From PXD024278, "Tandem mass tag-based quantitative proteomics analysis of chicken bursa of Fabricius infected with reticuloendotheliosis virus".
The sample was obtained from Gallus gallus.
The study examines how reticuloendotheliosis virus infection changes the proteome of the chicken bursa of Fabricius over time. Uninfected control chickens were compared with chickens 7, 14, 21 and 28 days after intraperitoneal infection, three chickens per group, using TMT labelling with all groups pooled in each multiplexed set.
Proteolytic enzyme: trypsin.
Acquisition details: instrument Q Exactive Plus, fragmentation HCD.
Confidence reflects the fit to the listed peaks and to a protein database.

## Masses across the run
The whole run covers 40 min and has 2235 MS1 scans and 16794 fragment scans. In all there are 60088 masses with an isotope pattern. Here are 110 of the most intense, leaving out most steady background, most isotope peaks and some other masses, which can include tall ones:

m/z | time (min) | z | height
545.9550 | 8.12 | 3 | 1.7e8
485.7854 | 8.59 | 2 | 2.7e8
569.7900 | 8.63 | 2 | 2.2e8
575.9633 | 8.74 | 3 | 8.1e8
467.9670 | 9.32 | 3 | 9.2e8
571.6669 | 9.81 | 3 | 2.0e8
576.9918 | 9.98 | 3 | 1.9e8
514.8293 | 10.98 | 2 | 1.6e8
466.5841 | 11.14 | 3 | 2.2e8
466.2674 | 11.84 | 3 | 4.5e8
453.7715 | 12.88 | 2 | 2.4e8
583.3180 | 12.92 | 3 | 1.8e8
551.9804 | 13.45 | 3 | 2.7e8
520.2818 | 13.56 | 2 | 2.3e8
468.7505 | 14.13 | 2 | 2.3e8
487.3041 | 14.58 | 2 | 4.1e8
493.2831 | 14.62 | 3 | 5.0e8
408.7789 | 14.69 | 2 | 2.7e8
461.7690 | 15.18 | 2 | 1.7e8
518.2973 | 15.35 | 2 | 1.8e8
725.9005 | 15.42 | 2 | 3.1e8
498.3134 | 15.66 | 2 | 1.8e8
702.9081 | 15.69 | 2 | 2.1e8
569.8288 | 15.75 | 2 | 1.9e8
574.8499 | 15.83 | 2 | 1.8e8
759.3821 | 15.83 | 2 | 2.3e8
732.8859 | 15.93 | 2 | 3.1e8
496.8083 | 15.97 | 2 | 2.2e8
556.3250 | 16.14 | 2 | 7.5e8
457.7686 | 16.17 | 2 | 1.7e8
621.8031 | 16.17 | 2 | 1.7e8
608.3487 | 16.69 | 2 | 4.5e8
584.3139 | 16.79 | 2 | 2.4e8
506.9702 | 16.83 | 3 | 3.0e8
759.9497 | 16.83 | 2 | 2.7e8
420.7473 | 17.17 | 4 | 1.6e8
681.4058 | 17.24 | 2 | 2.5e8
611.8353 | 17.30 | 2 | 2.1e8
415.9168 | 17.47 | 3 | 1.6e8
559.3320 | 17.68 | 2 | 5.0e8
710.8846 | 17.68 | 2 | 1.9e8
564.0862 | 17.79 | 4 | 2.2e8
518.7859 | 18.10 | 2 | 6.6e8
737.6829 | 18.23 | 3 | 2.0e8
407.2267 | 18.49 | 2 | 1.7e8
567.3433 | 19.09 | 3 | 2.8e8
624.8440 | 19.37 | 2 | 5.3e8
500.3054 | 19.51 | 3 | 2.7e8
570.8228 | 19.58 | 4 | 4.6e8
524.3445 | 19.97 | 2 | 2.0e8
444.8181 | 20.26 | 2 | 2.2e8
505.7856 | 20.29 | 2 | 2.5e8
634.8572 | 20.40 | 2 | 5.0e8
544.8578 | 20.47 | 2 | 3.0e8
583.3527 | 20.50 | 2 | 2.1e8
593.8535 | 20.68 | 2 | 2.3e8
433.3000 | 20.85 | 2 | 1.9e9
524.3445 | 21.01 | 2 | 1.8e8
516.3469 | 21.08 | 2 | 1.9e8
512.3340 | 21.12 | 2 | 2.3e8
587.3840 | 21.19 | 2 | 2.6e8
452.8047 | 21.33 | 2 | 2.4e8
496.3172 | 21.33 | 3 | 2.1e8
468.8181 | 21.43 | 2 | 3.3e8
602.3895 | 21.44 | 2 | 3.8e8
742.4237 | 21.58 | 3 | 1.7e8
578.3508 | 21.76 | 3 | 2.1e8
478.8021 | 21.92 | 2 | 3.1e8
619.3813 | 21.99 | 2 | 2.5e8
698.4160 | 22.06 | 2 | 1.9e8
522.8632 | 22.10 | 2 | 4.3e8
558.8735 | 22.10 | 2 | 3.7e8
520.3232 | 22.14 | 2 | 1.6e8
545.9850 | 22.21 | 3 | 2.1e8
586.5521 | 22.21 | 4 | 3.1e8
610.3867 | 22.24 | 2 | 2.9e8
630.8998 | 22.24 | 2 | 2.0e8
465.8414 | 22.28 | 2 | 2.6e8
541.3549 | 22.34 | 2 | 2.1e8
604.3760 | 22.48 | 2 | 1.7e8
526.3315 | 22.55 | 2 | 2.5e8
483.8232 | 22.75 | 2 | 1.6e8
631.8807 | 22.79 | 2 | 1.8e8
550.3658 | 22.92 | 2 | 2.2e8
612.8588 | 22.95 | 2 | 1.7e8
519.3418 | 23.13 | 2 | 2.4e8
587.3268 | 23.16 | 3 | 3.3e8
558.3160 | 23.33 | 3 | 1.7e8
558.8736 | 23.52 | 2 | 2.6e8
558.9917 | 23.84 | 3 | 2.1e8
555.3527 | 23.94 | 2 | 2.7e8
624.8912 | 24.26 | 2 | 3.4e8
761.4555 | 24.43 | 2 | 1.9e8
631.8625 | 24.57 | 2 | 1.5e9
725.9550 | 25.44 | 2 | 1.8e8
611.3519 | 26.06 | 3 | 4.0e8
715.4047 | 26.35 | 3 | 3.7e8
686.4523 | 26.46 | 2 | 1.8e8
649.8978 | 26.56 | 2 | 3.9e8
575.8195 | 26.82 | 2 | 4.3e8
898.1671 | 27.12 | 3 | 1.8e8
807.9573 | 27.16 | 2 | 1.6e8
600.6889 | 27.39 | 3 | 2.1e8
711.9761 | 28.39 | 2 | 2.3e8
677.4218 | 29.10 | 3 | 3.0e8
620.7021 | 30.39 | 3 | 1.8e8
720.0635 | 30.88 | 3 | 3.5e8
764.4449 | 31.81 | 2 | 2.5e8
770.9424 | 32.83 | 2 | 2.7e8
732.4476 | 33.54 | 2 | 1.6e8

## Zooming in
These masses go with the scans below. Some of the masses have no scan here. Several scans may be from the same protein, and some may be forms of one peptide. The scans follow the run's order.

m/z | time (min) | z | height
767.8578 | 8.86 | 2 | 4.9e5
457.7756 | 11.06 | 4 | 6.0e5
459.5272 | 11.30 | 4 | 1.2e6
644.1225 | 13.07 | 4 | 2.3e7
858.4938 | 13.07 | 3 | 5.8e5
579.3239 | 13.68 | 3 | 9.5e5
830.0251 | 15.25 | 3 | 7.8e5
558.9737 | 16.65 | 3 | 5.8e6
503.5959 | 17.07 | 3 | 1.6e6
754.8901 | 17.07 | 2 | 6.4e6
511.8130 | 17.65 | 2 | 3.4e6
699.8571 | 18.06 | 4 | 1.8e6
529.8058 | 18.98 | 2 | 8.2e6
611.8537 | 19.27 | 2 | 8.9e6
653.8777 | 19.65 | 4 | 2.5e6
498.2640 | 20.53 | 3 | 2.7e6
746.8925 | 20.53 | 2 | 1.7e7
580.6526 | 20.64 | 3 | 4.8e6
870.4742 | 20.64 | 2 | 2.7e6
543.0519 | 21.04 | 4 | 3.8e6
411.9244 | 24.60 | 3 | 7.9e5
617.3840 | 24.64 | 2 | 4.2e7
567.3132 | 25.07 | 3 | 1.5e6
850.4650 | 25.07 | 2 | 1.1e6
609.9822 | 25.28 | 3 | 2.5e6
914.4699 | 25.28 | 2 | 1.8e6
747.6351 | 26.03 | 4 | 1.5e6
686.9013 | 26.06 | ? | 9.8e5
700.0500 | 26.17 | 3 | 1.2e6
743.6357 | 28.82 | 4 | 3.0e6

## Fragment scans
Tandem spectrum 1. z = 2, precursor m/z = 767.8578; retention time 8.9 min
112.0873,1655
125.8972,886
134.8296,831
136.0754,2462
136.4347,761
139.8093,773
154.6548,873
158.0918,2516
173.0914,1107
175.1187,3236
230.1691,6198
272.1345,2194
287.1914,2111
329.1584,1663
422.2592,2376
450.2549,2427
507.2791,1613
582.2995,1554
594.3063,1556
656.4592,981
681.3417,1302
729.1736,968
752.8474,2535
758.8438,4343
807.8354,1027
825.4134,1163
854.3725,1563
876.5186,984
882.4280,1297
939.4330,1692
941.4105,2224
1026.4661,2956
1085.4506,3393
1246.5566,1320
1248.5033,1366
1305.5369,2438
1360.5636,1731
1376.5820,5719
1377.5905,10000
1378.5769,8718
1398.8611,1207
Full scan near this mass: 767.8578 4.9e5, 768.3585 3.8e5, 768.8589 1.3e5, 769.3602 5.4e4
Sequence: [+229.1629]-GYGSSSGGGSYGGGR
Match confidence: 99%
Lower-ranked matches: none in contention
From: a variant or close relative of Heterogeneous nuclear ribonucleoprotein A1 (HNRNPA1, A0A8V0ZRC6)
Interpreted peaks: 112.09 imm(R-NH3), 136.08 imm(Y), 158.09 y1-NH3, 175.12 y1, 230.17 whole tag, 272.13 y3-NH3, 287.19 b1, 329.16 y4-NH3, 422.26 a2, 450.25 b2, 507.28 b3, 594.31 b4, 681.34 b5, 758.84 prec-H2O 2+, 854.37 y10, 882.43 b8, 939.43 b9, 941.41 y11, 1026.47 b10, 1085.45 y13, 1246.56 b12, 1248.50 y14

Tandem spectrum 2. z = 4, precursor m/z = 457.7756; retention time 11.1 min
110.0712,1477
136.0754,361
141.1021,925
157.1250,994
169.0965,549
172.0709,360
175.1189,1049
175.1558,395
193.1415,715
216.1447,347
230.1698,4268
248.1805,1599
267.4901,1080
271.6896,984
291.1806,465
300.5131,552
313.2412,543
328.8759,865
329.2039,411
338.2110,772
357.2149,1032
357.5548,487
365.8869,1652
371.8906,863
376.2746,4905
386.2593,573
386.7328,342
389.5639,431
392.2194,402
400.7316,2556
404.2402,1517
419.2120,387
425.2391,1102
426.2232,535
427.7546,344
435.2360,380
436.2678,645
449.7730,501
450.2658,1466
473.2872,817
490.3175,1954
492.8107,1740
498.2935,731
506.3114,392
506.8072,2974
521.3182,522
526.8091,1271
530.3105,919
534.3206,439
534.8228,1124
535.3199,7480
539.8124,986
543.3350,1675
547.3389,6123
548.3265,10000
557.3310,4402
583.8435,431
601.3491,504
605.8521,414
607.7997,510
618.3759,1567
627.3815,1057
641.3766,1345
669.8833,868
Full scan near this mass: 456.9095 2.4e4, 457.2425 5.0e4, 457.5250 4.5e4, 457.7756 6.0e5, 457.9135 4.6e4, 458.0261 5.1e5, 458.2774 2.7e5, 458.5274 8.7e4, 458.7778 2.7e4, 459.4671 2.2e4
Sequence: [+229.1629]-RREEVLTPAGNK[+229.1629]
Match confidence: 99%
Lower-ranked matches: none in contention
From: Heterogeneous nuclear ribonucleoprotein A1 (HNRNPA1, A0A8V0ZRC6)
Interpreted peaks: 141.10 internal PA-CO, 169.10 internal PA, 172.07 internal GN, 230.17 whole tag, 267.49 b4 3+, 271.69 b2 2+, 300.51 b5 3+, 338.21 b6 3+, 371.89 b7 3+, 376.27 y1, 392.22 b4-NH3 2+, 400.73 b4 2+, 404.24 b8 3+, 450.27 b5 2+, 473.29 y2-NH3, 490.32 y2, 498.29 b6-NH3 2+, 506.81 b6 2+, 530.31 y3-NH3, 547.34 y3, 548.33 b7-H2O 2+, 557.33 b7 2+, 601.35 y4-NH3, 605.85 b8 2+, 618.38 y4, 641.38 b9 2+, 669.88 b10 2+

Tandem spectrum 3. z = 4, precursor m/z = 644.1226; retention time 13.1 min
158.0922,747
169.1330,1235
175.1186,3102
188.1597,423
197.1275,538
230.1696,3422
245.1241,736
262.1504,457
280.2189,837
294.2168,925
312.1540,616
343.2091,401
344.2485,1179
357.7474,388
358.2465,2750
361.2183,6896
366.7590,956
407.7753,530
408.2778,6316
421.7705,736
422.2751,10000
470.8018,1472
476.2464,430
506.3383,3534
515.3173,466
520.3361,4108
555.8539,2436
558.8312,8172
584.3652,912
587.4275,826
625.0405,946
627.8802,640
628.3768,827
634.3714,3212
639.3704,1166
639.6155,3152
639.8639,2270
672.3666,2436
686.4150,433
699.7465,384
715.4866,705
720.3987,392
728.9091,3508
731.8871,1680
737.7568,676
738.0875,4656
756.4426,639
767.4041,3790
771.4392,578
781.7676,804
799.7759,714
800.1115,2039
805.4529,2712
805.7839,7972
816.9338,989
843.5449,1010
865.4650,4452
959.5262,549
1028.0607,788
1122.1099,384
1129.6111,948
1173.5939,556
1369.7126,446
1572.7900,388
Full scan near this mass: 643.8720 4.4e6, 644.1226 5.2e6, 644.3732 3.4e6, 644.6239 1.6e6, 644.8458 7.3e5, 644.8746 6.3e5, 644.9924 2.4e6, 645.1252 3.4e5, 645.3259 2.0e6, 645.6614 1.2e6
Sequence: [+229.1629]-K[+229.1629]QQPVAGSSDSK[+229.1629]PVDVSR via the M+1 peak
Match confidence: 99%
Lower-ranked matches: none in contention
From: Aminoacyl tRNA synthetase complex interacting multifunctional protein 1 (AIMP1, A0A8V0XU23)
Interpreted peaks: 158.09 y1-NH3, 169.13 internal PV-CO, 175.12 y1, 197.13 internal PV, 230.17 whole tag, 245.12 y2-NH3, 262.15 y2, 294.22 b1 2+, 312.15 internal PVD, 343.21 y3-H2O, 358.25 b2 2+, 361.22 y3, 422.28 b3 2+, 470.80 b4 2+, 476.25 y4, 515.32 y7 2+, 520.34 b5 2+, 555.85 b6 2+, 558.83 y8 2+, 584.37 b7 2+, 587.43 b1, 627.88 b8 2+, 628.38 b8 2+ M+1, 634.37 b12 3+, 639.37 prec-H2O 4+, 639.62 prec-NH3 4+, 639.86 prec-NH3 4+ M+1, 672.37 y6, 699.75 b14 3+, 715.49 b2, 720.40 b10-NH3 2+, 728.91 b10 2+, 731.89 y12 2+, 738.09 b15 3+, 767.40 y13 2+, 816.93 y14 2+, 843.54 b3, 865.47 y15 2+

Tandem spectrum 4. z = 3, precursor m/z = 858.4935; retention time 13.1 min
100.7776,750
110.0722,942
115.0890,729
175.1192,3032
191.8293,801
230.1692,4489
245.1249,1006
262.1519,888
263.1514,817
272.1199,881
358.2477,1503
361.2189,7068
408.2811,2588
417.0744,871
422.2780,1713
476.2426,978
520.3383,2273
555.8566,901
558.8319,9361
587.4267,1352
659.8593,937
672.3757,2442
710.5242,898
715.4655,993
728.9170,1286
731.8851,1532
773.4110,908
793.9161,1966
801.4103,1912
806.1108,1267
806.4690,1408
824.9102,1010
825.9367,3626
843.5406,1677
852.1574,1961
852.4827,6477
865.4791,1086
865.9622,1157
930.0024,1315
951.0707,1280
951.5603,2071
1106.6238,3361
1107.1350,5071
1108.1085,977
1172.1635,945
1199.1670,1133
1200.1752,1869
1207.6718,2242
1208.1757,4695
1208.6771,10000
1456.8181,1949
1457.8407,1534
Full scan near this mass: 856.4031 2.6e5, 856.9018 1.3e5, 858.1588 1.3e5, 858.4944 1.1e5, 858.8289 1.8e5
Sequence: [+229.1629]-K[+229.1629]QQPVAGSSDSK[+229.1629]PVDVSR via the M+1 peak
Match confidence: 99%
Lower-ranked matches: none in contention
From: Aminoacyl tRNA synthetase complex interacting multifunctional protein 1 (AIMP1, A0A8V0XU23)
Interpreted peaks: 175.12 y1, 230.17 whole tag, 245.12 y2-NH3, 262.15 y2, 358.25 b2 2+, 361.22 y3, 422.28 b3 2+, 476.24 y4, 520.34 b5 2+, 555.86 b6 2+, 558.83 y8 2+, 587.43 b1, 659.86 y10 2+, 672.38 y6, 728.92 b10 2+, 731.89 y12 2+, 843.54 b3, 852.16 prec-H2O 3+, 852.48 prec-NH3 3+, 865.48 y15 2+, 951.07 b12 2+, 1106.62 b15 2+, 1107.14 b15 2+ M+1, 1456.82 b10

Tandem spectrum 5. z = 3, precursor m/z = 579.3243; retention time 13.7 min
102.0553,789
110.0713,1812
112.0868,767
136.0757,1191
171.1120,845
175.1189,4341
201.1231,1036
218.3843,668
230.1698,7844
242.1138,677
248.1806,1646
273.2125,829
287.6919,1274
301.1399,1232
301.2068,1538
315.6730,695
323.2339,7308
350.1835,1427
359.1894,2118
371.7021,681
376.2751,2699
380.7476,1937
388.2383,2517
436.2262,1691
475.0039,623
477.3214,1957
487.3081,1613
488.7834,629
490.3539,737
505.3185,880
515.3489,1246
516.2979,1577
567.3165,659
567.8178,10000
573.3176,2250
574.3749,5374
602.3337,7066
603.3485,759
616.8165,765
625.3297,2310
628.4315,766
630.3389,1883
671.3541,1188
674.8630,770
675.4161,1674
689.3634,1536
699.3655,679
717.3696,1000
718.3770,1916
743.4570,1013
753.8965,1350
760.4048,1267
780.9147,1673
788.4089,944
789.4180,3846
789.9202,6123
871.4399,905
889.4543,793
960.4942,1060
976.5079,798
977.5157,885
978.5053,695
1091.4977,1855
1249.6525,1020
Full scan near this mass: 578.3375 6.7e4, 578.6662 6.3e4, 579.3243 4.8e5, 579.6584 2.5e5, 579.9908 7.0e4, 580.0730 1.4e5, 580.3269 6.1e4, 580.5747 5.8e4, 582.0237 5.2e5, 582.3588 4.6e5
Sequence: [+229.1629]-ASVN[+0.9840]SASEDLK[+229.1629]R
Match confidence: 99%
Lower-ranked matches: none in contention
From: DSN1 homolog, MIS12 kinetochore complex component (DSN1, A0A8V0XMI3)
Interpreted peaks: 102.06 imm(E), 112.09 imm(R-NH3), 175.12 y1, 230.17 whole tag, 273.21 a1, 301.21 b1, 323.23 y3 2+, 380.75 y4 2+, 388.24 b2, 487.31 b3, 488.78 y6 2+, 515.35 y2-NH3, 567.82 y8 2+, 573.32 prec-H2O 3+, 602.33 b4, 616.82 y9-NH3 2+, 625.33 y9 2+, 628.43 y3-NH3, 671.35 b5-H2O, 674.86 y10 2+, 689.36 b5, 718.38 y11 2+, 743.46 y4-NH3, 760.40 b6, 1091.50 b9, 1249.65 y9

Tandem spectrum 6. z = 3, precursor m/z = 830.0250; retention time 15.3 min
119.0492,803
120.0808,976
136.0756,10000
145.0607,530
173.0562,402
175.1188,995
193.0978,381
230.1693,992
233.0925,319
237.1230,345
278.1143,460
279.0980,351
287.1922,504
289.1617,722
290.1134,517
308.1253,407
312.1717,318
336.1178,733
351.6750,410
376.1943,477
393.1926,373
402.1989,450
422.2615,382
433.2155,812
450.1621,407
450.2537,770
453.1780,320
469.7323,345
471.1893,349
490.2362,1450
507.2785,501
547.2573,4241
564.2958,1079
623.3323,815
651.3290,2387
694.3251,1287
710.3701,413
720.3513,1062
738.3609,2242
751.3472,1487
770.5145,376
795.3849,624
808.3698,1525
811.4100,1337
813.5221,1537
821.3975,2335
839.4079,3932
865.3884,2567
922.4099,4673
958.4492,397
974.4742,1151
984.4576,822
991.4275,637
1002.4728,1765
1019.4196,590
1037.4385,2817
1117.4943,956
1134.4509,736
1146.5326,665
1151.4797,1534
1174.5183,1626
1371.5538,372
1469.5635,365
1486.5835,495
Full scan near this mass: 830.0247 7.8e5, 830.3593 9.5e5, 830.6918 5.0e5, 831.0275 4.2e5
Sequence: [+229.1629]-GYGGSSTYDGYNN[+0.9840]GGGGFGGGSGGR
Match confidence: 99%
Lower-ranked matches: none in contention
From: Heterogeneous nuclear ribonucleoprotein A1 (HNRNPA1, A0A8V0ZRC6)
Interpreted peaks: 120.08 imm(F), 136.08 imm(Y), 145.06 internal GS, 173.06 internal DG, 175.12 y1, 230.17 whole tag, 278.11 internal YN, 279.10 internal YD, 287.19 b1, 289.16 y3, 336.12 internal YDG, 376.19 y4, 422.26 a2, 433.22 y5, 450.16 internal DGYN, 450.25 b2, 490.24 y6, 507.28 b3, 547.26 y7, 564.30 b4, 623.33 a5, 651.33 b5, 694.33 y8, 710.37 a6, 720.35 b6-H2O, 738.36 b6, 751.35 y9, 808.37 y10, 811.41 a7, 821.40 b7-H2O, 839.41 b7, 865.39 y11, 922.41 y12, 974.47 a8, 984.46 b8-H2O, 1002.47 b8, 1019.42 y13-H2O, 1037.44 y13, 1117.49 b9, 1134.45 y14-NH3, 1146.53 a10, 1151.48 y14, 1174.52 b10, 1371.55 y16, 1469.56 y17-NH3, 1486.58 y17

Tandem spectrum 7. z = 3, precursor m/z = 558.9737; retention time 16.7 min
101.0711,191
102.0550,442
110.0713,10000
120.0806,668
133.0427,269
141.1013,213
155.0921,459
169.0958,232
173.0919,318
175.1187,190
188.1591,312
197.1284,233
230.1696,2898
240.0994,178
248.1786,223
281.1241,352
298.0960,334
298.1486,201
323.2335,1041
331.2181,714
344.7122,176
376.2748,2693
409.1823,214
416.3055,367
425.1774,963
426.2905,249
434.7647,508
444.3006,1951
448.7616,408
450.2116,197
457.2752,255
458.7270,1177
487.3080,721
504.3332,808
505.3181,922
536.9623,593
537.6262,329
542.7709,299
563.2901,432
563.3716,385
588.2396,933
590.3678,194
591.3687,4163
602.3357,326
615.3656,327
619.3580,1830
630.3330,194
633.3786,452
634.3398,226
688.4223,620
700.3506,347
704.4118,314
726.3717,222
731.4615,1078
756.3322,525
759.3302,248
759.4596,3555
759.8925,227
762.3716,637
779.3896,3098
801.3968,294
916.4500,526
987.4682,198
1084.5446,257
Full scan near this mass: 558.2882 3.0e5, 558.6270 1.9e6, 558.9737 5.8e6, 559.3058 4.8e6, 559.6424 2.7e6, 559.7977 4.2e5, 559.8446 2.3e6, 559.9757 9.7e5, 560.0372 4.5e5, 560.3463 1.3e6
Sequence: [+229.1629]-TIFPAHC[+57.0215]NEK[+229.1629]
Match confidence: 99%
Lower-ranked matches: none in contention
From: Secretory phospholipase A2 receptor (PLA2R1, A0A8V0ZHQ7)
Interpreted peaks: 102.06 imm(E), 110.07 imm(H), 120.08 imm(F), 133.04 imm(C(cam)), 141.10 internal PA-CO, 169.10 internal PA, 230.17 whole tag, 298.10 internal HC[+57.0215], 331.22 b1, 376.27 y1, 416.31 a2, 426.29 b2-H2O, 444.30 b2, 448.76 b6 2+, 450.21 y5-NH3 2+, 458.73 y5 2+, 487.31 y2-H2O, 505.32 y2, 542.77 y7 2+, 563.37 a3, 591.37 b3, 602.34 y3-NH3, 619.36 y3, 688.42 b4, 731.46 a5, 759.46 b5, 762.37 y4-NH3, 779.39 y4, 916.45 y5, 1084.54 y7

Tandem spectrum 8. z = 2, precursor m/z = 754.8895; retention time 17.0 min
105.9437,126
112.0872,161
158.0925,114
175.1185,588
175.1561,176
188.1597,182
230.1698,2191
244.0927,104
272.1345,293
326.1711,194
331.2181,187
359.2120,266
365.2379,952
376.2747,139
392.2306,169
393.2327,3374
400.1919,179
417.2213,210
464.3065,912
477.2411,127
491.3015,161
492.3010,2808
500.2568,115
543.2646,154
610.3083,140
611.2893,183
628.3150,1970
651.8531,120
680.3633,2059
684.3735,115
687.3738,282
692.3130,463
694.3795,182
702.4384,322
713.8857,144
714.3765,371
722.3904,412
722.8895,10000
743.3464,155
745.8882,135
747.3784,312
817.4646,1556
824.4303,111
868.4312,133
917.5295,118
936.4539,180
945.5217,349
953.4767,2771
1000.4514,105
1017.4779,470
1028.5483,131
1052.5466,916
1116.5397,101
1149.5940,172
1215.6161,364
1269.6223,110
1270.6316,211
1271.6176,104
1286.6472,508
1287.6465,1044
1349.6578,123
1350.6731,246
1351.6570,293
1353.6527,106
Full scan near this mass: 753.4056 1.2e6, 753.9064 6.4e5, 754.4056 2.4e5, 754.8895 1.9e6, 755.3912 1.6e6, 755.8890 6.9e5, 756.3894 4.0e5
Sequence: [+229.1629]-YVPLDQM[+15.9949]QNR
Match confidence: 99%
Lower-ranked matches: none in contention
From: Aminoacyl tRNA synthetase complex interacting multifunctional protein 1 (AIMP1, A0A8V0XU23)
Interpreted peaks: 112.09 imm(R-NH3), 158.09 y1-NH3, 175.12 y1, 230.17 whole tag, 272.13 y2-NH3, 326.17 internal PLD, 365.24 a1, 393.23 b1, 400.19 y3-NH3, 417.22 y3, 464.31 a2, 492.30 b2, 500.26 y4-CH4SO, 628.32 y5-CH4SO, 692.31 y5, 702.44 b4, 722.89 prec-CH4SO 2+, 743.35 y6-CH4SO, 745.89 prec-H2O 2+, 817.46 b5, 917.53 a6, 945.52 b6, 953.48 y8-CH4SO, 1000.45 y8-NH3, 1017.48 y8, 1052.55 y9-CH4SO, 1116.54 y9

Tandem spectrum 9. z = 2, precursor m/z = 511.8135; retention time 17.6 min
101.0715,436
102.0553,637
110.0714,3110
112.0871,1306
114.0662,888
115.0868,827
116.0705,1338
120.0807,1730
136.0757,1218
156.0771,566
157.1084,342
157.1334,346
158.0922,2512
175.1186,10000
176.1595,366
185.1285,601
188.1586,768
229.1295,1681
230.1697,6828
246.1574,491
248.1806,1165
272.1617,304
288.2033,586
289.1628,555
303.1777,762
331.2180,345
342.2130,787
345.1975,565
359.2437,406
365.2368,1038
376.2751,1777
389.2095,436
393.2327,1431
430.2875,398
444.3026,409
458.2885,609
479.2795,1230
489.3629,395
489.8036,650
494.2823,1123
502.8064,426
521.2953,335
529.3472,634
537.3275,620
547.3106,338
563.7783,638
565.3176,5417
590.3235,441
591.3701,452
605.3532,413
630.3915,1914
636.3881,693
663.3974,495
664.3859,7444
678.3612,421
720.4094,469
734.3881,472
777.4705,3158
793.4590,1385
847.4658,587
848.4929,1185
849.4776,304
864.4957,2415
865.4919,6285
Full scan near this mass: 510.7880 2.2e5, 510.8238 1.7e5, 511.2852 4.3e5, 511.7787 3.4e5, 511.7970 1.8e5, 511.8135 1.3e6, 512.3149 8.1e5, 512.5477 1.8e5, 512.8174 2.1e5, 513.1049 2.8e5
Sequence: [+229.1629]-YTAVLAR
Match confidence: 99%
Lower-ranked matches: none in contention
From: Transcriptional adaptor 3 (TADA3, A0A8V0ZDB9)
Interpreted peaks: 112.09 imm(R-NH3), 136.08 imm(Y), 157.11 y1-H2O, 157.13 internal LA-CO, 158.09 y1-NH3, 175.12 y1, 185.13 internal LA, 229.13 y2-NH3, 230.17 whole tag, 246.16 y2, 272.16 internal TAV, 342.21 y3-NH3, 359.24 y3, 365.24 a1, 393.23 b1, 494.28 b2, 502.81 prec-H2O 2+, 529.35 y5, 537.33 a3, 547.31 b3-H2O, 565.32 b3, 630.39 y6, 636.39 a4, 664.39 b4, 777.47 b5

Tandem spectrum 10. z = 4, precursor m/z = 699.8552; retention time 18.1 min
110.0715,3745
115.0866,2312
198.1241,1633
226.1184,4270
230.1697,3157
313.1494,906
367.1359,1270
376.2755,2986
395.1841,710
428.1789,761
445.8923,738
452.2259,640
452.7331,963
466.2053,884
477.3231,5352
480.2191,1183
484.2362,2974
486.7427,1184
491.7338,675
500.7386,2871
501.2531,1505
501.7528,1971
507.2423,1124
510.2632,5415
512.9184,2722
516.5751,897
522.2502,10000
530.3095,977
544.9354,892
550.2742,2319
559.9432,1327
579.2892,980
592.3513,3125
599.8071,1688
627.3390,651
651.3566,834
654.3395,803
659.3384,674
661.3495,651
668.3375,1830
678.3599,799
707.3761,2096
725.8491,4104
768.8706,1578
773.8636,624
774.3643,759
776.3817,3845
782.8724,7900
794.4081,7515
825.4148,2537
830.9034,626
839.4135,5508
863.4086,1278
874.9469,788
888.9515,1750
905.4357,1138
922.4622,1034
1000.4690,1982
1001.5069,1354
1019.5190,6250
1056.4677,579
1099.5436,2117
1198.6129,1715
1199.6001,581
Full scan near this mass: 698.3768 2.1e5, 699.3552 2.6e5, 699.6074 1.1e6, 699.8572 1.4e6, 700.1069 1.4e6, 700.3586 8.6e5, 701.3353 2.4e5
Sequence: [+229.1629]-NSVMDSHVVHDNLVPQSDDTK[+229.1629] via the M+1 peak
Match confidence: 99%
Lower-ranked matches: none in contention
From: Alpha-2-macroglobulin-like protein 1 (A2ML2, A0A8V0ZS34)
Interpreted peaks: 110.07 imm(H), 198.12 internal PQ-CO, 226.12 internal PQ, 230.17 whole tag, 313.15 internal PQS, 367.14 internal HDN, 376.28 y1, 428.18 internal PQSD, 445.89 b10 3+, 452.73 y6-H2O 2+, 466.21 internal VHDN, 477.32 y2, 480.22 internal HDNL, 484.24 b11 3+, 491.73 b7-H2O 2+, 500.74 b7 2+, 501.25 y7-H2O 2+, 501.75 y7-NH3 2+, 510.26 y7 2+, 522.25 b12 3+, 530.31 b3, 550.27 b8 2+, 559.94 b13 3+, 592.35 y3, 599.81 b9 2+, 659.34 b10-H2O 2+, 661.35 b4, 668.34 b10 2+, 707.38 y4, 725.85 b11 2+, 773.86 b12-H2O 2+, 774.36 b12-NH3 2+, 776.38 b5, 782.87 b12 2+, 794.41 y5, 830.90 b13-NH3 2+, 839.41 b13 2+, 863.41 b6, 888.95 b14 2+, 905.44 y6-NH3, 922.46 y6, 1000.47 b7, 1001.51 b16 2+, 1019.52 y7, 1099.54 b8, 1198.61 b9

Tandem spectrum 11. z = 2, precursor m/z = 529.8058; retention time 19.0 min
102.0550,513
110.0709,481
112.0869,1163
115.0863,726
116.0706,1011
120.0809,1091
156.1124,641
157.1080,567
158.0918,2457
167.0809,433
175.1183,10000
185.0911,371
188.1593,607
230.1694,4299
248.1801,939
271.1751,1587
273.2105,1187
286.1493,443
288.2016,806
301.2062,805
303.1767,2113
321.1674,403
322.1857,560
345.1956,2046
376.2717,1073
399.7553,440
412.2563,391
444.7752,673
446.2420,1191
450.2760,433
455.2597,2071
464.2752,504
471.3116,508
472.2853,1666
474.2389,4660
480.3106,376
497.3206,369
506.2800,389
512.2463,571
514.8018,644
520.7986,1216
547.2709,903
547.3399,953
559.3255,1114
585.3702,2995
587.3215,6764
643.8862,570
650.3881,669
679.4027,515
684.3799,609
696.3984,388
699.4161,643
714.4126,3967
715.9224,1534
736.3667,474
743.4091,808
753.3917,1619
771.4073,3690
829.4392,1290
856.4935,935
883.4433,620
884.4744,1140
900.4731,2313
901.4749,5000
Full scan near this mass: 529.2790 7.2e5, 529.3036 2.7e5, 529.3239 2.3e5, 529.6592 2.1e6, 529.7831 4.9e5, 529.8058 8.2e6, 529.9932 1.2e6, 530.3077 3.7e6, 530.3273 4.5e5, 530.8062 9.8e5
Sequence: [+229.1629]-DELPSLR
Match confidence: 99%
Lower-ranked matches: none in contention
From: Secretory phospholipase A2 receptor (PLA2R1, A0A8V0ZHQ7)
Interpreted peaks: 102.06 imm(E), 112.09 imm(R-NH3), 157.11 y1-H2O, 158.09 y1-NH3, 167.08 internal PS-H2O, 175.12 y1, 185.09 internal PS, 230.17 whole tag, 271.18 y2-NH3, 288.20 y2, 345.20 b1, 446.24 a2, 455.26 y4-NH3, 472.29 y4, 474.24 b2, 520.80 prec-H2O 2+, 559.33 a3, 585.37 y5, 587.32 b3, 684.38 b4, 696.40 y6-H2O, 714.41 y6, 743.41 a5, 753.39 b5-H2O, 771.41 b5

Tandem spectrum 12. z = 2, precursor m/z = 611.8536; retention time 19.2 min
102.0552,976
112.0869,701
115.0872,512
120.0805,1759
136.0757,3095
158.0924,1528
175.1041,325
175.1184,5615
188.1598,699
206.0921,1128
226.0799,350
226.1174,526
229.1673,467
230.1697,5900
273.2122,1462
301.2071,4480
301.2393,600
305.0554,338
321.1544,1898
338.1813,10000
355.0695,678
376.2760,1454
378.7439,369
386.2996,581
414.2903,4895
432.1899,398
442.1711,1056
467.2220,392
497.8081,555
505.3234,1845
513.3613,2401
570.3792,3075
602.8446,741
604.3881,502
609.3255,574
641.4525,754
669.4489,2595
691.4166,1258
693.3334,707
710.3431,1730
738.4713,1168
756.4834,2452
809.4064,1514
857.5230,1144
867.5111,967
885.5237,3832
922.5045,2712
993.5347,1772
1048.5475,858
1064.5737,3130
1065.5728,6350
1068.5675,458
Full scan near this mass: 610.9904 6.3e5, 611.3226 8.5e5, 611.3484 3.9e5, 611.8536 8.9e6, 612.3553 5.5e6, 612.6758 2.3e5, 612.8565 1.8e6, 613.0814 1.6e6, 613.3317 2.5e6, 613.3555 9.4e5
Sequence: [+229.1629]-ALVGVSEYR
Match confidence: 99%
Lower-ranked matches: none in contention
From: Secretory phospholipase A2 receptor (PLA2R1, A0A8V0ZHQ7)
Interpreted peaks: 102.06 imm(E), 112.09 imm(R-NH3), 136.08 imm(Y), 158.09 y1-NH3, 175.12 y1, 230.17 whole tag, 273.21 a1, 301.21 b1, 321.15 y2-NH3, 338.18 y2, 386.30 a2, 414.29 b2, 467.22 y3, 513.36 b3, 570.38 b4, 602.84 prec-H2O 2+, 641.45 a5, 669.45 b5, 710.34 y6, 738.47 b6-H2O, 756.48 b6, 809.41 y7, 857.52 a7, 867.51 b7-H2O, 885.52 b7, 922.50 y8

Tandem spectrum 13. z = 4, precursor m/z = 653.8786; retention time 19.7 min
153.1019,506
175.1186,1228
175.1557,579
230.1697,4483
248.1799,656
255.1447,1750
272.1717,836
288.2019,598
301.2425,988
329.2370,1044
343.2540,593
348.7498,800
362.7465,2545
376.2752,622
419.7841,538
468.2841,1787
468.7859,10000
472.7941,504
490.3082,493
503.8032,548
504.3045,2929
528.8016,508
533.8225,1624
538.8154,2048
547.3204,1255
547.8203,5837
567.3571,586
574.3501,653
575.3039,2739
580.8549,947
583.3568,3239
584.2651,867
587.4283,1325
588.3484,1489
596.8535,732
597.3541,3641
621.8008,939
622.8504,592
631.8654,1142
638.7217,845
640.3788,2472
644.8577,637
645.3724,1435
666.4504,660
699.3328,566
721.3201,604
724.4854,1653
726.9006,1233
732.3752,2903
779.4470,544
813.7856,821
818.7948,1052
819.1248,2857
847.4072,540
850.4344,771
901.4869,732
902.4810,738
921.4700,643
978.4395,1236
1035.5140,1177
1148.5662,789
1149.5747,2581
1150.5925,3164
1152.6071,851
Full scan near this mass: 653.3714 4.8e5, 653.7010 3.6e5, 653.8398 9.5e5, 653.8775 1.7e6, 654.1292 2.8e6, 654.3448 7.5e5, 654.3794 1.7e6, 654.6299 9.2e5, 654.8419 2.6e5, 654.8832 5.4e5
Sequence: [+229.1629]-LLARPPGPEPAVEK[+229.1629]PEGSGPR
Match confidence: 90%
Lower-ranked matches: none in contention
From: RNA helicase (DDX28, A0A8V1A4K4)
Interpreted peaks: 175.12 y1, 230.17 whole tag, 255.14 y2-NH3, 272.17 y2, 343.25 b1, 528.80 y8 2+, 580.85 b9 2+, 638.72 b14 3+, 666.45 b4-NH3, 699.33 y7, 726.90 y12 2+

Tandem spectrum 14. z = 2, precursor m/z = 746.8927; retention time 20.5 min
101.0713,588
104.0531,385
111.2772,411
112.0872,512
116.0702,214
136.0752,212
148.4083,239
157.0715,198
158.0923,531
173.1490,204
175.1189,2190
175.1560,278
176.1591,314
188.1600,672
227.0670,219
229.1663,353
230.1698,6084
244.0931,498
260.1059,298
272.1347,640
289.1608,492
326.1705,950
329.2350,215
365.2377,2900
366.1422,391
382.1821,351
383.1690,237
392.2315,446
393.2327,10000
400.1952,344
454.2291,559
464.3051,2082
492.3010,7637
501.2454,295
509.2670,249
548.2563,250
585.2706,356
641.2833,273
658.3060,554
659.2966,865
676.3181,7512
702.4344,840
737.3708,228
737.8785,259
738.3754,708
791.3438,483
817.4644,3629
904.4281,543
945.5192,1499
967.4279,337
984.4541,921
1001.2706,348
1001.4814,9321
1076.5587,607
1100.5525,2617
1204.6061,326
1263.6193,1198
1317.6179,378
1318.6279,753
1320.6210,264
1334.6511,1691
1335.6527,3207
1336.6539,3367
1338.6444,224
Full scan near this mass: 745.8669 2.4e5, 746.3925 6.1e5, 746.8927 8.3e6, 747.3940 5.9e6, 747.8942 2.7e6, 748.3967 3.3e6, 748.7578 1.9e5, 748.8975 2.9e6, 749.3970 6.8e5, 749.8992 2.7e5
Relative to scan 8, this peptide measures about 15.99 Da lighter. Recurring here: scan 8's b1, b2, b4, b5, b6 and y1. Shifted by that mass: scan 8's y5 to 676.32, y8 to 1001.48, y9 to 1100.55.
Sequence: [+229.1629]-YVPLDQMQNR
Match confidence: 99%
Lower-ranked matches: none in contention
From: Aminoacyl tRNA synthetase complex interacting multifunctional protein 1 (AIMP1, A0A8V0XU23)
Interpreted peaks: 101.07 imm(Q), 104.05 imm(M), 112.09 imm(R-NH3), 136.08 imm(Y), 158.09 y1-NH3, 175.12 y1, 230.17 whole tag, 244.09 internal DQ, 260.11 internal QM, 272.13 y2-NH3, 289.16 y2, 326.17 internal PLD, 365.24 a1, 393.23 b1, 400.20 y3-NH3, 454.23 internal PLDQ, 464.31 a2, 492.30 b2, 501.25 y8 2+, 548.26 y4, 585.27 internal PLDQM, 659.30 y5-NH3, 676.32 y5, 702.43 b4, 737.88 prec-H2O 2+, 738.38 prec-NH3 2+, 791.34 y6, 817.46 b5, 904.43 y7, 945.52 b6, 984.45 y8-NH3, 1001.48 y8, 1076.56 b7, 1100.55 y9

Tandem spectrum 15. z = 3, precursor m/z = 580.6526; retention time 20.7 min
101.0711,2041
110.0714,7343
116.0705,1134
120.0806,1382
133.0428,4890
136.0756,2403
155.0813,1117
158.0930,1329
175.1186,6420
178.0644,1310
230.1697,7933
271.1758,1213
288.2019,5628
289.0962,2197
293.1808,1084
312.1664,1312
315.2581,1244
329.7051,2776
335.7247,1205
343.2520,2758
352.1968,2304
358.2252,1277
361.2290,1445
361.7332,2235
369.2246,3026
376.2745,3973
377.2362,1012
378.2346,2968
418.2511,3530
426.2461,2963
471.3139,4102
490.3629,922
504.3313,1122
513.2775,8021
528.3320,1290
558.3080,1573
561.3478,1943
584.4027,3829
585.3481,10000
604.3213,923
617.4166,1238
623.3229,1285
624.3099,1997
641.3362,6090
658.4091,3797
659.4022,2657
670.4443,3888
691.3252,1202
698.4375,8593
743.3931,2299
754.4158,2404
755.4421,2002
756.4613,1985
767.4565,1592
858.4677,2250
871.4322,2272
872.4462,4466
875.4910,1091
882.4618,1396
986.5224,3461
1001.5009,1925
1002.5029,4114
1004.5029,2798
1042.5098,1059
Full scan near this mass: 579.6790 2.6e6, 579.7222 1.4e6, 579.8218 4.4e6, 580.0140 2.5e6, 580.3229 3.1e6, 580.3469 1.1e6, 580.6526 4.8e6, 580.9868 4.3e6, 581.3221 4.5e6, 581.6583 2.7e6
Sequence: [+229.1629]-LQGGIC[+57.0215]QLQSGPPR
Match confidence: 99%
Lower-ranked matches: none in contention
From: C-type mannose receptor 2 (MRC2, A0A8V0ZTV9)
Interpreted peaks: 101.07 imm(Q), 133.04 imm(C(cam)), 155.08 internal GP, 158.09 y1-NH3, 175.12 y1, 230.17 whole tag, 289.10 internal C[+57.0215]Q, 312.17 y6-H2O 2+, 315.26 a1, 343.25 b1, 352.20 y3-NH3, 369.22 y3, 426.25 y4, 471.31 b2, 513.28 y5, 528.33 b3, 585.35 b4, 623.32 y6-H2O, 624.31 y6-NH3, 641.34 y6, 670.44 a5, 698.44 b5, 754.42 y7, 858.47 b6, 882.46 y8, 986.52 b7, 1042.51 y9

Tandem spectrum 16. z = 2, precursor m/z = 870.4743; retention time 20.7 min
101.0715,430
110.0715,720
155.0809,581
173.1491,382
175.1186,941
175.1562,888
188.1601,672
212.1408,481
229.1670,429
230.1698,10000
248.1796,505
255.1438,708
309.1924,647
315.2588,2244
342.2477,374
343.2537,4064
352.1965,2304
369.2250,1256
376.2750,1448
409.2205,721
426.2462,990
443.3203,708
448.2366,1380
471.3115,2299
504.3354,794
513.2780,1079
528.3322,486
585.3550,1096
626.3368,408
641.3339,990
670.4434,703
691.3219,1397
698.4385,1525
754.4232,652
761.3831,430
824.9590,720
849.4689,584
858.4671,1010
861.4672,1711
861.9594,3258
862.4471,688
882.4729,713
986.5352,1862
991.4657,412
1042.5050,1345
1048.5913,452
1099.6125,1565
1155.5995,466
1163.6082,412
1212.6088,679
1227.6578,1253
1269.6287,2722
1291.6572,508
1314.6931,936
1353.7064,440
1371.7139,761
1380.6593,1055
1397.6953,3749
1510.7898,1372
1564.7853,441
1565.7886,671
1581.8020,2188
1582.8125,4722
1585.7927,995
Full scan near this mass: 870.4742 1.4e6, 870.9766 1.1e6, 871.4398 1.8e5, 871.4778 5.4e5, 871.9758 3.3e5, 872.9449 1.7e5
The same neutral mass as scan 15, at another charge and at about the same time. Recurring here: scan 15's y1, y3, y4, y5, y6, y7, y8 and y9.
Sequence: [+229.1629]-LQGGIC[+57.0215]QLQSGPPR
Match confidence: 99%
Lower-ranked matches: none in contention
From: C-type mannose receptor 2 (MRC2, A0A8V0ZTV9)
Interpreted peaks: 101.07 imm(Q), 155.08 internal GP, 175.12 y1, 230.17 whole tag, 255.14 y2-NH3, 315.26 a1, 343.25 b1, 352.20 y3-NH3, 369.23 y3, 409.22 y4-NH3, 426.25 y4, 443.32 a2, 471.31 b2, 513.28 y5, 528.33 b3, 585.36 b4, 641.33 y6, 670.44 a5, 698.44 b5, 754.42 y7, 858.47 b6, 861.47 prec-H2O 2+, 861.96 prec-NH3 2+, 882.47 y8, 986.54 b7, 1042.51 y9, 1099.61 b8, 1155.60 y10, 1212.61 y11, 1227.66 b9, 1269.63 y12, 1314.69 b10, 1353.71 b11-H2O, 1371.71 b11, 1380.66 y13-NH3, 1397.70 y13

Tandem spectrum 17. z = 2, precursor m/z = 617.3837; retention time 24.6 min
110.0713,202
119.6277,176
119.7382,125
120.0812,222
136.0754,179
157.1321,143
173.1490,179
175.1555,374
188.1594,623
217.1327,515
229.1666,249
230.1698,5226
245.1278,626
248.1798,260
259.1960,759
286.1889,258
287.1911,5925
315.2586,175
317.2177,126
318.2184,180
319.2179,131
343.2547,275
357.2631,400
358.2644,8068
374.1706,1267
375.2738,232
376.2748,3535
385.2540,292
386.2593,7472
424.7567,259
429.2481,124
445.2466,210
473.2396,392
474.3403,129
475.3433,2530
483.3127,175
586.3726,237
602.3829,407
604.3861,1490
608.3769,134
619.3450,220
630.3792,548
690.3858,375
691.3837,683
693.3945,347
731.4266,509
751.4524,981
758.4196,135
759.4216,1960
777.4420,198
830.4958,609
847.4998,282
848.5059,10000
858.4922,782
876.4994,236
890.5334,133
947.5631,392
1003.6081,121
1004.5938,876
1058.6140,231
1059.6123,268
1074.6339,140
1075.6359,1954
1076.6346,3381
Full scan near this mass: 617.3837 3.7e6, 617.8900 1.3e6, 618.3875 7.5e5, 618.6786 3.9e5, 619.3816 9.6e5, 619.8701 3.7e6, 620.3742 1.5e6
Sequence: [+229.1629]-GVPFEVK[+229.1629]
Match confidence: 99%
Lower-ranked matches: none in contention
From: Aminoacyl tRNA synthetase complex interacting multifunctional protein 1 (AIMP1, A0A8V0XU23)
Interpreted peaks: 120.08 imm(F), 217.13 internal PF-CO, 230.17 whole tag, 245.13 internal PF, 259.20 a1, 287.19 b1, 358.26 a2, 374.17 internal PFE, 376.27 y1, 386.26 b2, 424.76 y5 2+, 473.24 internal VPFE, 475.34 y2, 483.31 b3, 586.37 y3-H2O, 602.38 a4, 604.39 y3, 608.38 prec-H2O 2+, 630.38 b4, 731.43 a5, 751.45 y4, 759.42 b5, 830.50 y5-H2O, 848.51 y5, 858.49 b6

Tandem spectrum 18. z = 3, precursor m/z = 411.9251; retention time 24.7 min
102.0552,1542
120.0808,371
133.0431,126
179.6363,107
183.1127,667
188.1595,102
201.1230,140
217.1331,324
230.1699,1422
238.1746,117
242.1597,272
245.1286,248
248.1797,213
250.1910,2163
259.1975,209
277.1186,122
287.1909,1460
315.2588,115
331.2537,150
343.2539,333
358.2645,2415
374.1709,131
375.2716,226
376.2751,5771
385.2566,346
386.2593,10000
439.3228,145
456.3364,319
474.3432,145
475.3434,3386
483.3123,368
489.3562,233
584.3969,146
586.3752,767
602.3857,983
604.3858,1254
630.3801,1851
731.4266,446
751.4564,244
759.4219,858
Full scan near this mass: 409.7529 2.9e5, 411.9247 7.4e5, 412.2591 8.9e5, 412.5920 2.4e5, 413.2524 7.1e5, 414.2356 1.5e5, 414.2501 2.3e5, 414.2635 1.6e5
Same neutral mass as scan 17, at another charge and at about the same time. The peaks in common include scan 17's b2, b3, b4, b5, y1, y2, y3 and y4.
Sequence: [+229.1629]-GVPFEVK[+229.1629]
Match confidence: 99%
Lower-ranked matches: none in contention
From: Aminoacyl tRNA synthetase complex interacting multifunctional protein 1 (AIMP1, A0A8V0XU23)
Interpreted peaks: 102.06 imm(E), 120.08 imm(F), 217.13 internal PF-CO, 230.17 whole tag, 238.17 y2 2+, 245.13 internal PF, 259.20 a1, 277.12 internal FE, 287.19 b1, 358.26 a2, 374.17 internal PFE, 376.28 y1, 386.26 b2, 475.34 y2, 483.31 b3, 586.38 y3-H2O, 602.39 a4, 604.39 y3, 630.38 b4, 731.43 a5, 751.46 y4, 759.42 b5

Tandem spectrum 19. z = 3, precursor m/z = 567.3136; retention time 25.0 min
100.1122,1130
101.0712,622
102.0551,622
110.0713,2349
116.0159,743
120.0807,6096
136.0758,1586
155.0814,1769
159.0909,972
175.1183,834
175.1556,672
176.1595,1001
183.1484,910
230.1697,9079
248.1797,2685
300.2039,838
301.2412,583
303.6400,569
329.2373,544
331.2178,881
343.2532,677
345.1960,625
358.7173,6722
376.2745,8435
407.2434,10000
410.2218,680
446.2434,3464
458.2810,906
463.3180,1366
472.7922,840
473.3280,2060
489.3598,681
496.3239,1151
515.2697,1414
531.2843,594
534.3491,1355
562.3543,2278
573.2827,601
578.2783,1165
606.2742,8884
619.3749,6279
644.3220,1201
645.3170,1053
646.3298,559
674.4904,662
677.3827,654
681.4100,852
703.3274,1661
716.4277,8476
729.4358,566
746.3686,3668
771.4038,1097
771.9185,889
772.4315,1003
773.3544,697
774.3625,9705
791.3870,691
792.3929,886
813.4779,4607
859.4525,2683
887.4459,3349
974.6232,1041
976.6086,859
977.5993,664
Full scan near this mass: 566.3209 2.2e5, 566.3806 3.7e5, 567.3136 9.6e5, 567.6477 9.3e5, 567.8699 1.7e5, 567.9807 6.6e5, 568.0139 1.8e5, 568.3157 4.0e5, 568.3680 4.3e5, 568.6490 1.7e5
Sequence: [+229.1629]-TDC[+57.0215]PALPPGWK[+229.1629]
Match confidence: 99%
Lower-ranked matches: none in contention
From: Methyl-CpG binding domain protein 2 (MBD2, A0A8V0YGD8)
Interpreted peaks: 155.08 internal PG, 159.09 imm(W), 230.17 whole tag, 331.22 b1, 358.72 y4 2+, 376.27 y1, 407.24 y5 2+, 446.24 b2, 562.35 y2, 578.28 a3, 606.27 b3, 619.37 y3, 703.33 b4, 716.43 y4, 746.37 a5, 774.36 b5, 813.48 y5, 859.45 a6, 887.45 b6

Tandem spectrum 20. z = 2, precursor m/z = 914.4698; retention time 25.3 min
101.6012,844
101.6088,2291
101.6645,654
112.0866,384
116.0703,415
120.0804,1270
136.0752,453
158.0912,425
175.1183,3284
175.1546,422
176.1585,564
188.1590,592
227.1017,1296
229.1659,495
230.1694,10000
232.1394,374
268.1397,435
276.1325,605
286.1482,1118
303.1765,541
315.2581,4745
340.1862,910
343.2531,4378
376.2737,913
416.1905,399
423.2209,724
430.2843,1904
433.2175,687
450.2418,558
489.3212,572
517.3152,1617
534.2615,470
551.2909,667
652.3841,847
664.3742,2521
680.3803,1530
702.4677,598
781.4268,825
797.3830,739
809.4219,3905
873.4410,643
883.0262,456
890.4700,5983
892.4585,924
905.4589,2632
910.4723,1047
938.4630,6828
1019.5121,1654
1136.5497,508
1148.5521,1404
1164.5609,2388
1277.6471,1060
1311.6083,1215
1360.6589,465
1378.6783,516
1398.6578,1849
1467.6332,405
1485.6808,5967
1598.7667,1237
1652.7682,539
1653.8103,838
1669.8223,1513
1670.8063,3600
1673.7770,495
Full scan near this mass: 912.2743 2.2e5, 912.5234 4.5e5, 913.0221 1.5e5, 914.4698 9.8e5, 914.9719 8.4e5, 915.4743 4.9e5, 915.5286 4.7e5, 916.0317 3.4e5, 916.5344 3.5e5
Sequence: [+229.1629]-ISSYEEPELTFQR
Match confidence: 99%
Lower-ranked matches: none in contention
From: Secretory phospholipase A2 receptor (PLA2R1, A0A8V0ZHQ7)
Interpreted peaks: 112.09 imm(R-NH3), 120.08 imm(F), 136.08 imm(Y), 158.09 y1-NH3, 175.12 y1, 227.10 internal EP, 230.17 whole tag, 276.13 internal FQ, 286.15 y2-NH3, 303.18 y2, 315.26 a1, 340.19 internal PEL, 343.25 b1, 430.28 b2, 433.22 y3-NH3, 450.24 y3, 489.32 a3, 517.32 b3, 534.26 y4-NH3, 551.29 y4, 652.38 a4, 664.37 y5, 680.38 b4, 781.43 a5, 809.42 b5, 873.44 y7-NH3, 890.47 y7, 905.46 prec-H2O 2+, 910.47 a6, 938.46 b6, 1019.51 y8, 1148.55 y9, 1164.56 b8, 1277.65 b9, 1311.61 y10, 1378.68 b10, 1398.66 y11, 1485.68 y12, 1653.81 b12

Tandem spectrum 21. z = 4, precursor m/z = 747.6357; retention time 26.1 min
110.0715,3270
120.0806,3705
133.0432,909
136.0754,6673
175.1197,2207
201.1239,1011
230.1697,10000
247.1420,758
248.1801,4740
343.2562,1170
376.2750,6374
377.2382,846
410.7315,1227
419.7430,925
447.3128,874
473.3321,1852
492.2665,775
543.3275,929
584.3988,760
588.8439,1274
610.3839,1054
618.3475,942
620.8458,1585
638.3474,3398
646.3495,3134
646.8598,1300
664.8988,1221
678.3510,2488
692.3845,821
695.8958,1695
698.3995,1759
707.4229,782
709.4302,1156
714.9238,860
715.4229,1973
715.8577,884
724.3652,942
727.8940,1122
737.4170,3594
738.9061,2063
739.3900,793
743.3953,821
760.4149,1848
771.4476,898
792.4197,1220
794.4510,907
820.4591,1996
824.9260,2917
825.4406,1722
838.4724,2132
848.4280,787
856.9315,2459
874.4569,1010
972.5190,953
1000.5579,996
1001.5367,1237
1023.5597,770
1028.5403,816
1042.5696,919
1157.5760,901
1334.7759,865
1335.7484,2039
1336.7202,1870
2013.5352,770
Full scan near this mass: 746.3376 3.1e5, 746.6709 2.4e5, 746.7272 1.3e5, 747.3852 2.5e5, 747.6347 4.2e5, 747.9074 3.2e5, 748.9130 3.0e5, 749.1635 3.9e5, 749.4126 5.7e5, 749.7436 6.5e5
Sequence: [+229.1629]-GFGFVTYSSVEEVDAAM[+15.9949]NARPHK[+229.1629] via the M+1 peak
Match confidence: 98%
Lower-ranked matches: none in contention
From: Heterogeneous nuclear ribonucleoprotein A1 (HNRNPA1, A0A8V0ZRC6)
Interpreted peaks: 110.07 imm(H), 120.08 imm(F), 136.08 imm(Y), 230.17 whole tag, 376.28 y1, 588.84 y9-CH4SO 2+, 610.38 y3, 620.85 y9 2+, 638.35 b4, 678.35 y10 2+, 727.89 y11 2+, 737.42 b5, 760.41 y12-CH4SO 2+, 792.42 y12 2+, 820.46 b6-H2O, 838.47 b6, 848.43 y13-NH3 2+, 856.93 y13 2+, 1001.54 b7, 1157.58 b9-H2O

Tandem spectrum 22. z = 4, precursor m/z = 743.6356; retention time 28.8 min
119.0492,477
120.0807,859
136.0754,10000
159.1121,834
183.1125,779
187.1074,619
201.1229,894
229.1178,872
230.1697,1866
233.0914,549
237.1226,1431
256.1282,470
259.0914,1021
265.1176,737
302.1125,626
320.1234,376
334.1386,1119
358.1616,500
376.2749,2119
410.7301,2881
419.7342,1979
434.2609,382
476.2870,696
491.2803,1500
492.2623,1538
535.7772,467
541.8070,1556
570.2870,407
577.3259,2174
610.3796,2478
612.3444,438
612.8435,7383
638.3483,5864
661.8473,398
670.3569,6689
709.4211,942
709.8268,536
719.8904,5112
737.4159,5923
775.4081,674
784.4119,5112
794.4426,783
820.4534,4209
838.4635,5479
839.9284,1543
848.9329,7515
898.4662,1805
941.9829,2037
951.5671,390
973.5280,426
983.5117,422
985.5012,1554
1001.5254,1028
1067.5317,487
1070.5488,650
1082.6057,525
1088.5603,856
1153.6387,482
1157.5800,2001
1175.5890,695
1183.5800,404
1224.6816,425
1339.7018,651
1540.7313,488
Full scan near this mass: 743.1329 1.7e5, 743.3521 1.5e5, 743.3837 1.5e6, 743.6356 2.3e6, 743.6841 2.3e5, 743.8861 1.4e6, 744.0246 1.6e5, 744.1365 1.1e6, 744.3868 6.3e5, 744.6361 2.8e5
Sequence: [+229.1629]-GFGFVTYSSVEEVDAAMNARPHK[+229.1629] via the M+1 peak
Match confidence: 99%
Lower-ranked matches: none in contention
From: Heterogeneous nuclear ribonucleoprotein A1 (HNRNPA1, A0A8V0ZRC6)
Interpreted peaks: 120.08 imm(F), 136.08 imm(Y), 159.11 internal SV-CO, 183.11 internal VT-H2O, 187.11 internal SV, 201.12 internal VT, 229.12 internal VE, 230.17 whole tag, 237.12 internal TY-CO, 259.09 internal EE, 265.12 internal TY, 358.16 internal VEE, 376.27 y1, 434.26 b2, 476.29 y6 2+, 491.28 b3, 541.81 y7 2+, 577.33 y8 2+, 610.38 y3, 612.84 y9 2+, 638.35 b4, 661.85 y10-NH3 2+, 670.36 y10 2+, 709.42 a5, 719.89 y11 2+, 737.42 b5, 775.41 y12-H2O 2+, 784.41 y12 2+, 820.45 b6-H2O, 838.46 b6, 839.93 y13-H2O 2+, 848.93 y13 2+, 898.47 y14 2+, 941.98 y15 2+, 951.57 y6, 973.53 a7, 983.51 b7-H2O, 985.50 y16 2+, 1001.53 b7, 1070.55 b8-H2O, 1082.61 y7, 1088.56 b8, 1153.64 y8, 1157.58 b9-H2O, 1175.59 b9, 1224.68 y9, 1339.70 y10

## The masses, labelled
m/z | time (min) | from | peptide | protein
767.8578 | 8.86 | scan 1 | [+229.1629]-GYGSSSGGGSYGGGR | a variant or close relative of HNRNPA1
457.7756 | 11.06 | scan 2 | [+229.1629]-RREEVLTPAGNK[+229.1629] | HNRNPA1
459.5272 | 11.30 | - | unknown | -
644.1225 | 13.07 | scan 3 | [+229.1629]-K[+229.1629]QQPVAGSSDSK[+229.1629]PVDVSR via the M+1 peak | AIMP1
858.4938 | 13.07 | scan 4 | [+229.1629]-K[+229.1629]QQPVAGSSDSK[+229.1629]PVDVSR via the M+1 peak | AIMP1
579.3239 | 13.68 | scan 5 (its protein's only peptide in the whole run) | [+229.1629]-ASVN[+0.9840]SASEDLK[+229.1629]R | DSN1 (rests on one peptide)
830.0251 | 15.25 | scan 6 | [+229.1629]-GYGGSSTYDGYNN[+0.9840]GGGGFGGGSGGR | HNRNPA1
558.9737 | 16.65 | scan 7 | [+229.1629]-TIFPAHC[+57.0215]NEK[+229.1629] | PLA2R1
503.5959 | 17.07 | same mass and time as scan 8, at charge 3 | [+229.1629]-YVPLDQM[+15.9949]QNR | AIMP1
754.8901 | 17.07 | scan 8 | [+229.1629]-YVPLDQM[+15.9949]QNR | AIMP1
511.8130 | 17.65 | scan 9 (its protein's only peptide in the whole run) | [+229.1629]-YTAVLAR | TADA3 (rests on one peptide)
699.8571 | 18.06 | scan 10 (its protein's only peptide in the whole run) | [+229.1629]-NSVMDSHVVHDNLVPQSDDTK[+229.1629] via the M+1 peak | A2ML2 (rests on one peptide)
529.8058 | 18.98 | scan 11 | [+229.1629]-DELPSLR | PLA2R1
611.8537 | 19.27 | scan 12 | [+229.1629]-ALVGVSEYR | PLA2R1
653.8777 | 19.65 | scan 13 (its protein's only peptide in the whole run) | [+229.1629]-LLARPPGPEPAVEK[+229.1629]PEGSGPR | DDX28 (rests on one peptide)
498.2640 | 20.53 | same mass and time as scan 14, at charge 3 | [+229.1629]-YVPLDQMQNR | AIMP1
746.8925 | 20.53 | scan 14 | [+229.1629]-YVPLDQMQNR | AIMP1
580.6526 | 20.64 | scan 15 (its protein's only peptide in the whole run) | [+229.1629]-LQGGIC[+57.0215]QLQSGPPR | MRC2 (rests on one peptide)
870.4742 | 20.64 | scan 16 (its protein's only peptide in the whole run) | [+229.1629]-LQGGIC[+57.0215]QLQSGPPR | MRC2 (rests on one peptide)
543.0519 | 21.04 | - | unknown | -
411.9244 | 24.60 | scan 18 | [+229.1629]-GVPFEVK[+229.1629] | AIMP1
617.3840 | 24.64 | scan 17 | [+229.1629]-GVPFEVK[+229.1629] | AIMP1
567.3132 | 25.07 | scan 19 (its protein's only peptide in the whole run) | [+229.1629]-TDC[+57.0215]PALPPGWK[+229.1629] | MBD2 (rests on one peptide)
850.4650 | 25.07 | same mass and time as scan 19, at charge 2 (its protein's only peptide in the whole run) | [+229.1629]-TDC[+57.0215]PALPPGWK[+229.1629] | MBD2 (rests on one peptide)
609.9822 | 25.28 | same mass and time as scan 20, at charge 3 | [+229.1629]-ISSYEEPELTFQR | PLA2R1
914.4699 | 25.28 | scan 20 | [+229.1629]-ISSYEEPELTFQR | PLA2R1
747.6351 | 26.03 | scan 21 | [+229.1629]-GFGFVTYSSVEEVDAAM[+15.9949]NARPHK[+229.1629] via the M+1 peak | HNRNPA1
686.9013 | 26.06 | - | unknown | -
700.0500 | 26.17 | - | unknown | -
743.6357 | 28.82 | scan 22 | [+229.1629]-GFGFVTYSSVEEVDAAMNARPHK[+229.1629] via the M+1 peak | HNRNPA1

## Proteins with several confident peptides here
- Scans 1, 2, 6, 21 and 22: 4 peptides of Heterogeneous nuclear ribonucleoprotein A1 (HNRNPA1, A0A8V0ZRC6) or of its close relatives.
- Scans 3, 4, 8, 14, 17 and 18: 3 peptides of Aminoacyl tRNA synthetase complex interacting multifunctional protein 1 (AIMP1, A0A8V0XU23). These scans cover residues 166-183, 225-234 and 319-325 of its 341 residues.
- Scans 7, 11, 12 and 20: 4 peptides of Secretory phospholipase A2 receptor (PLA2R1, A0A8V0ZHQ7). These scans cover residues 28-34, 119-127, 644-656 and 779-788 of its 1459 residues.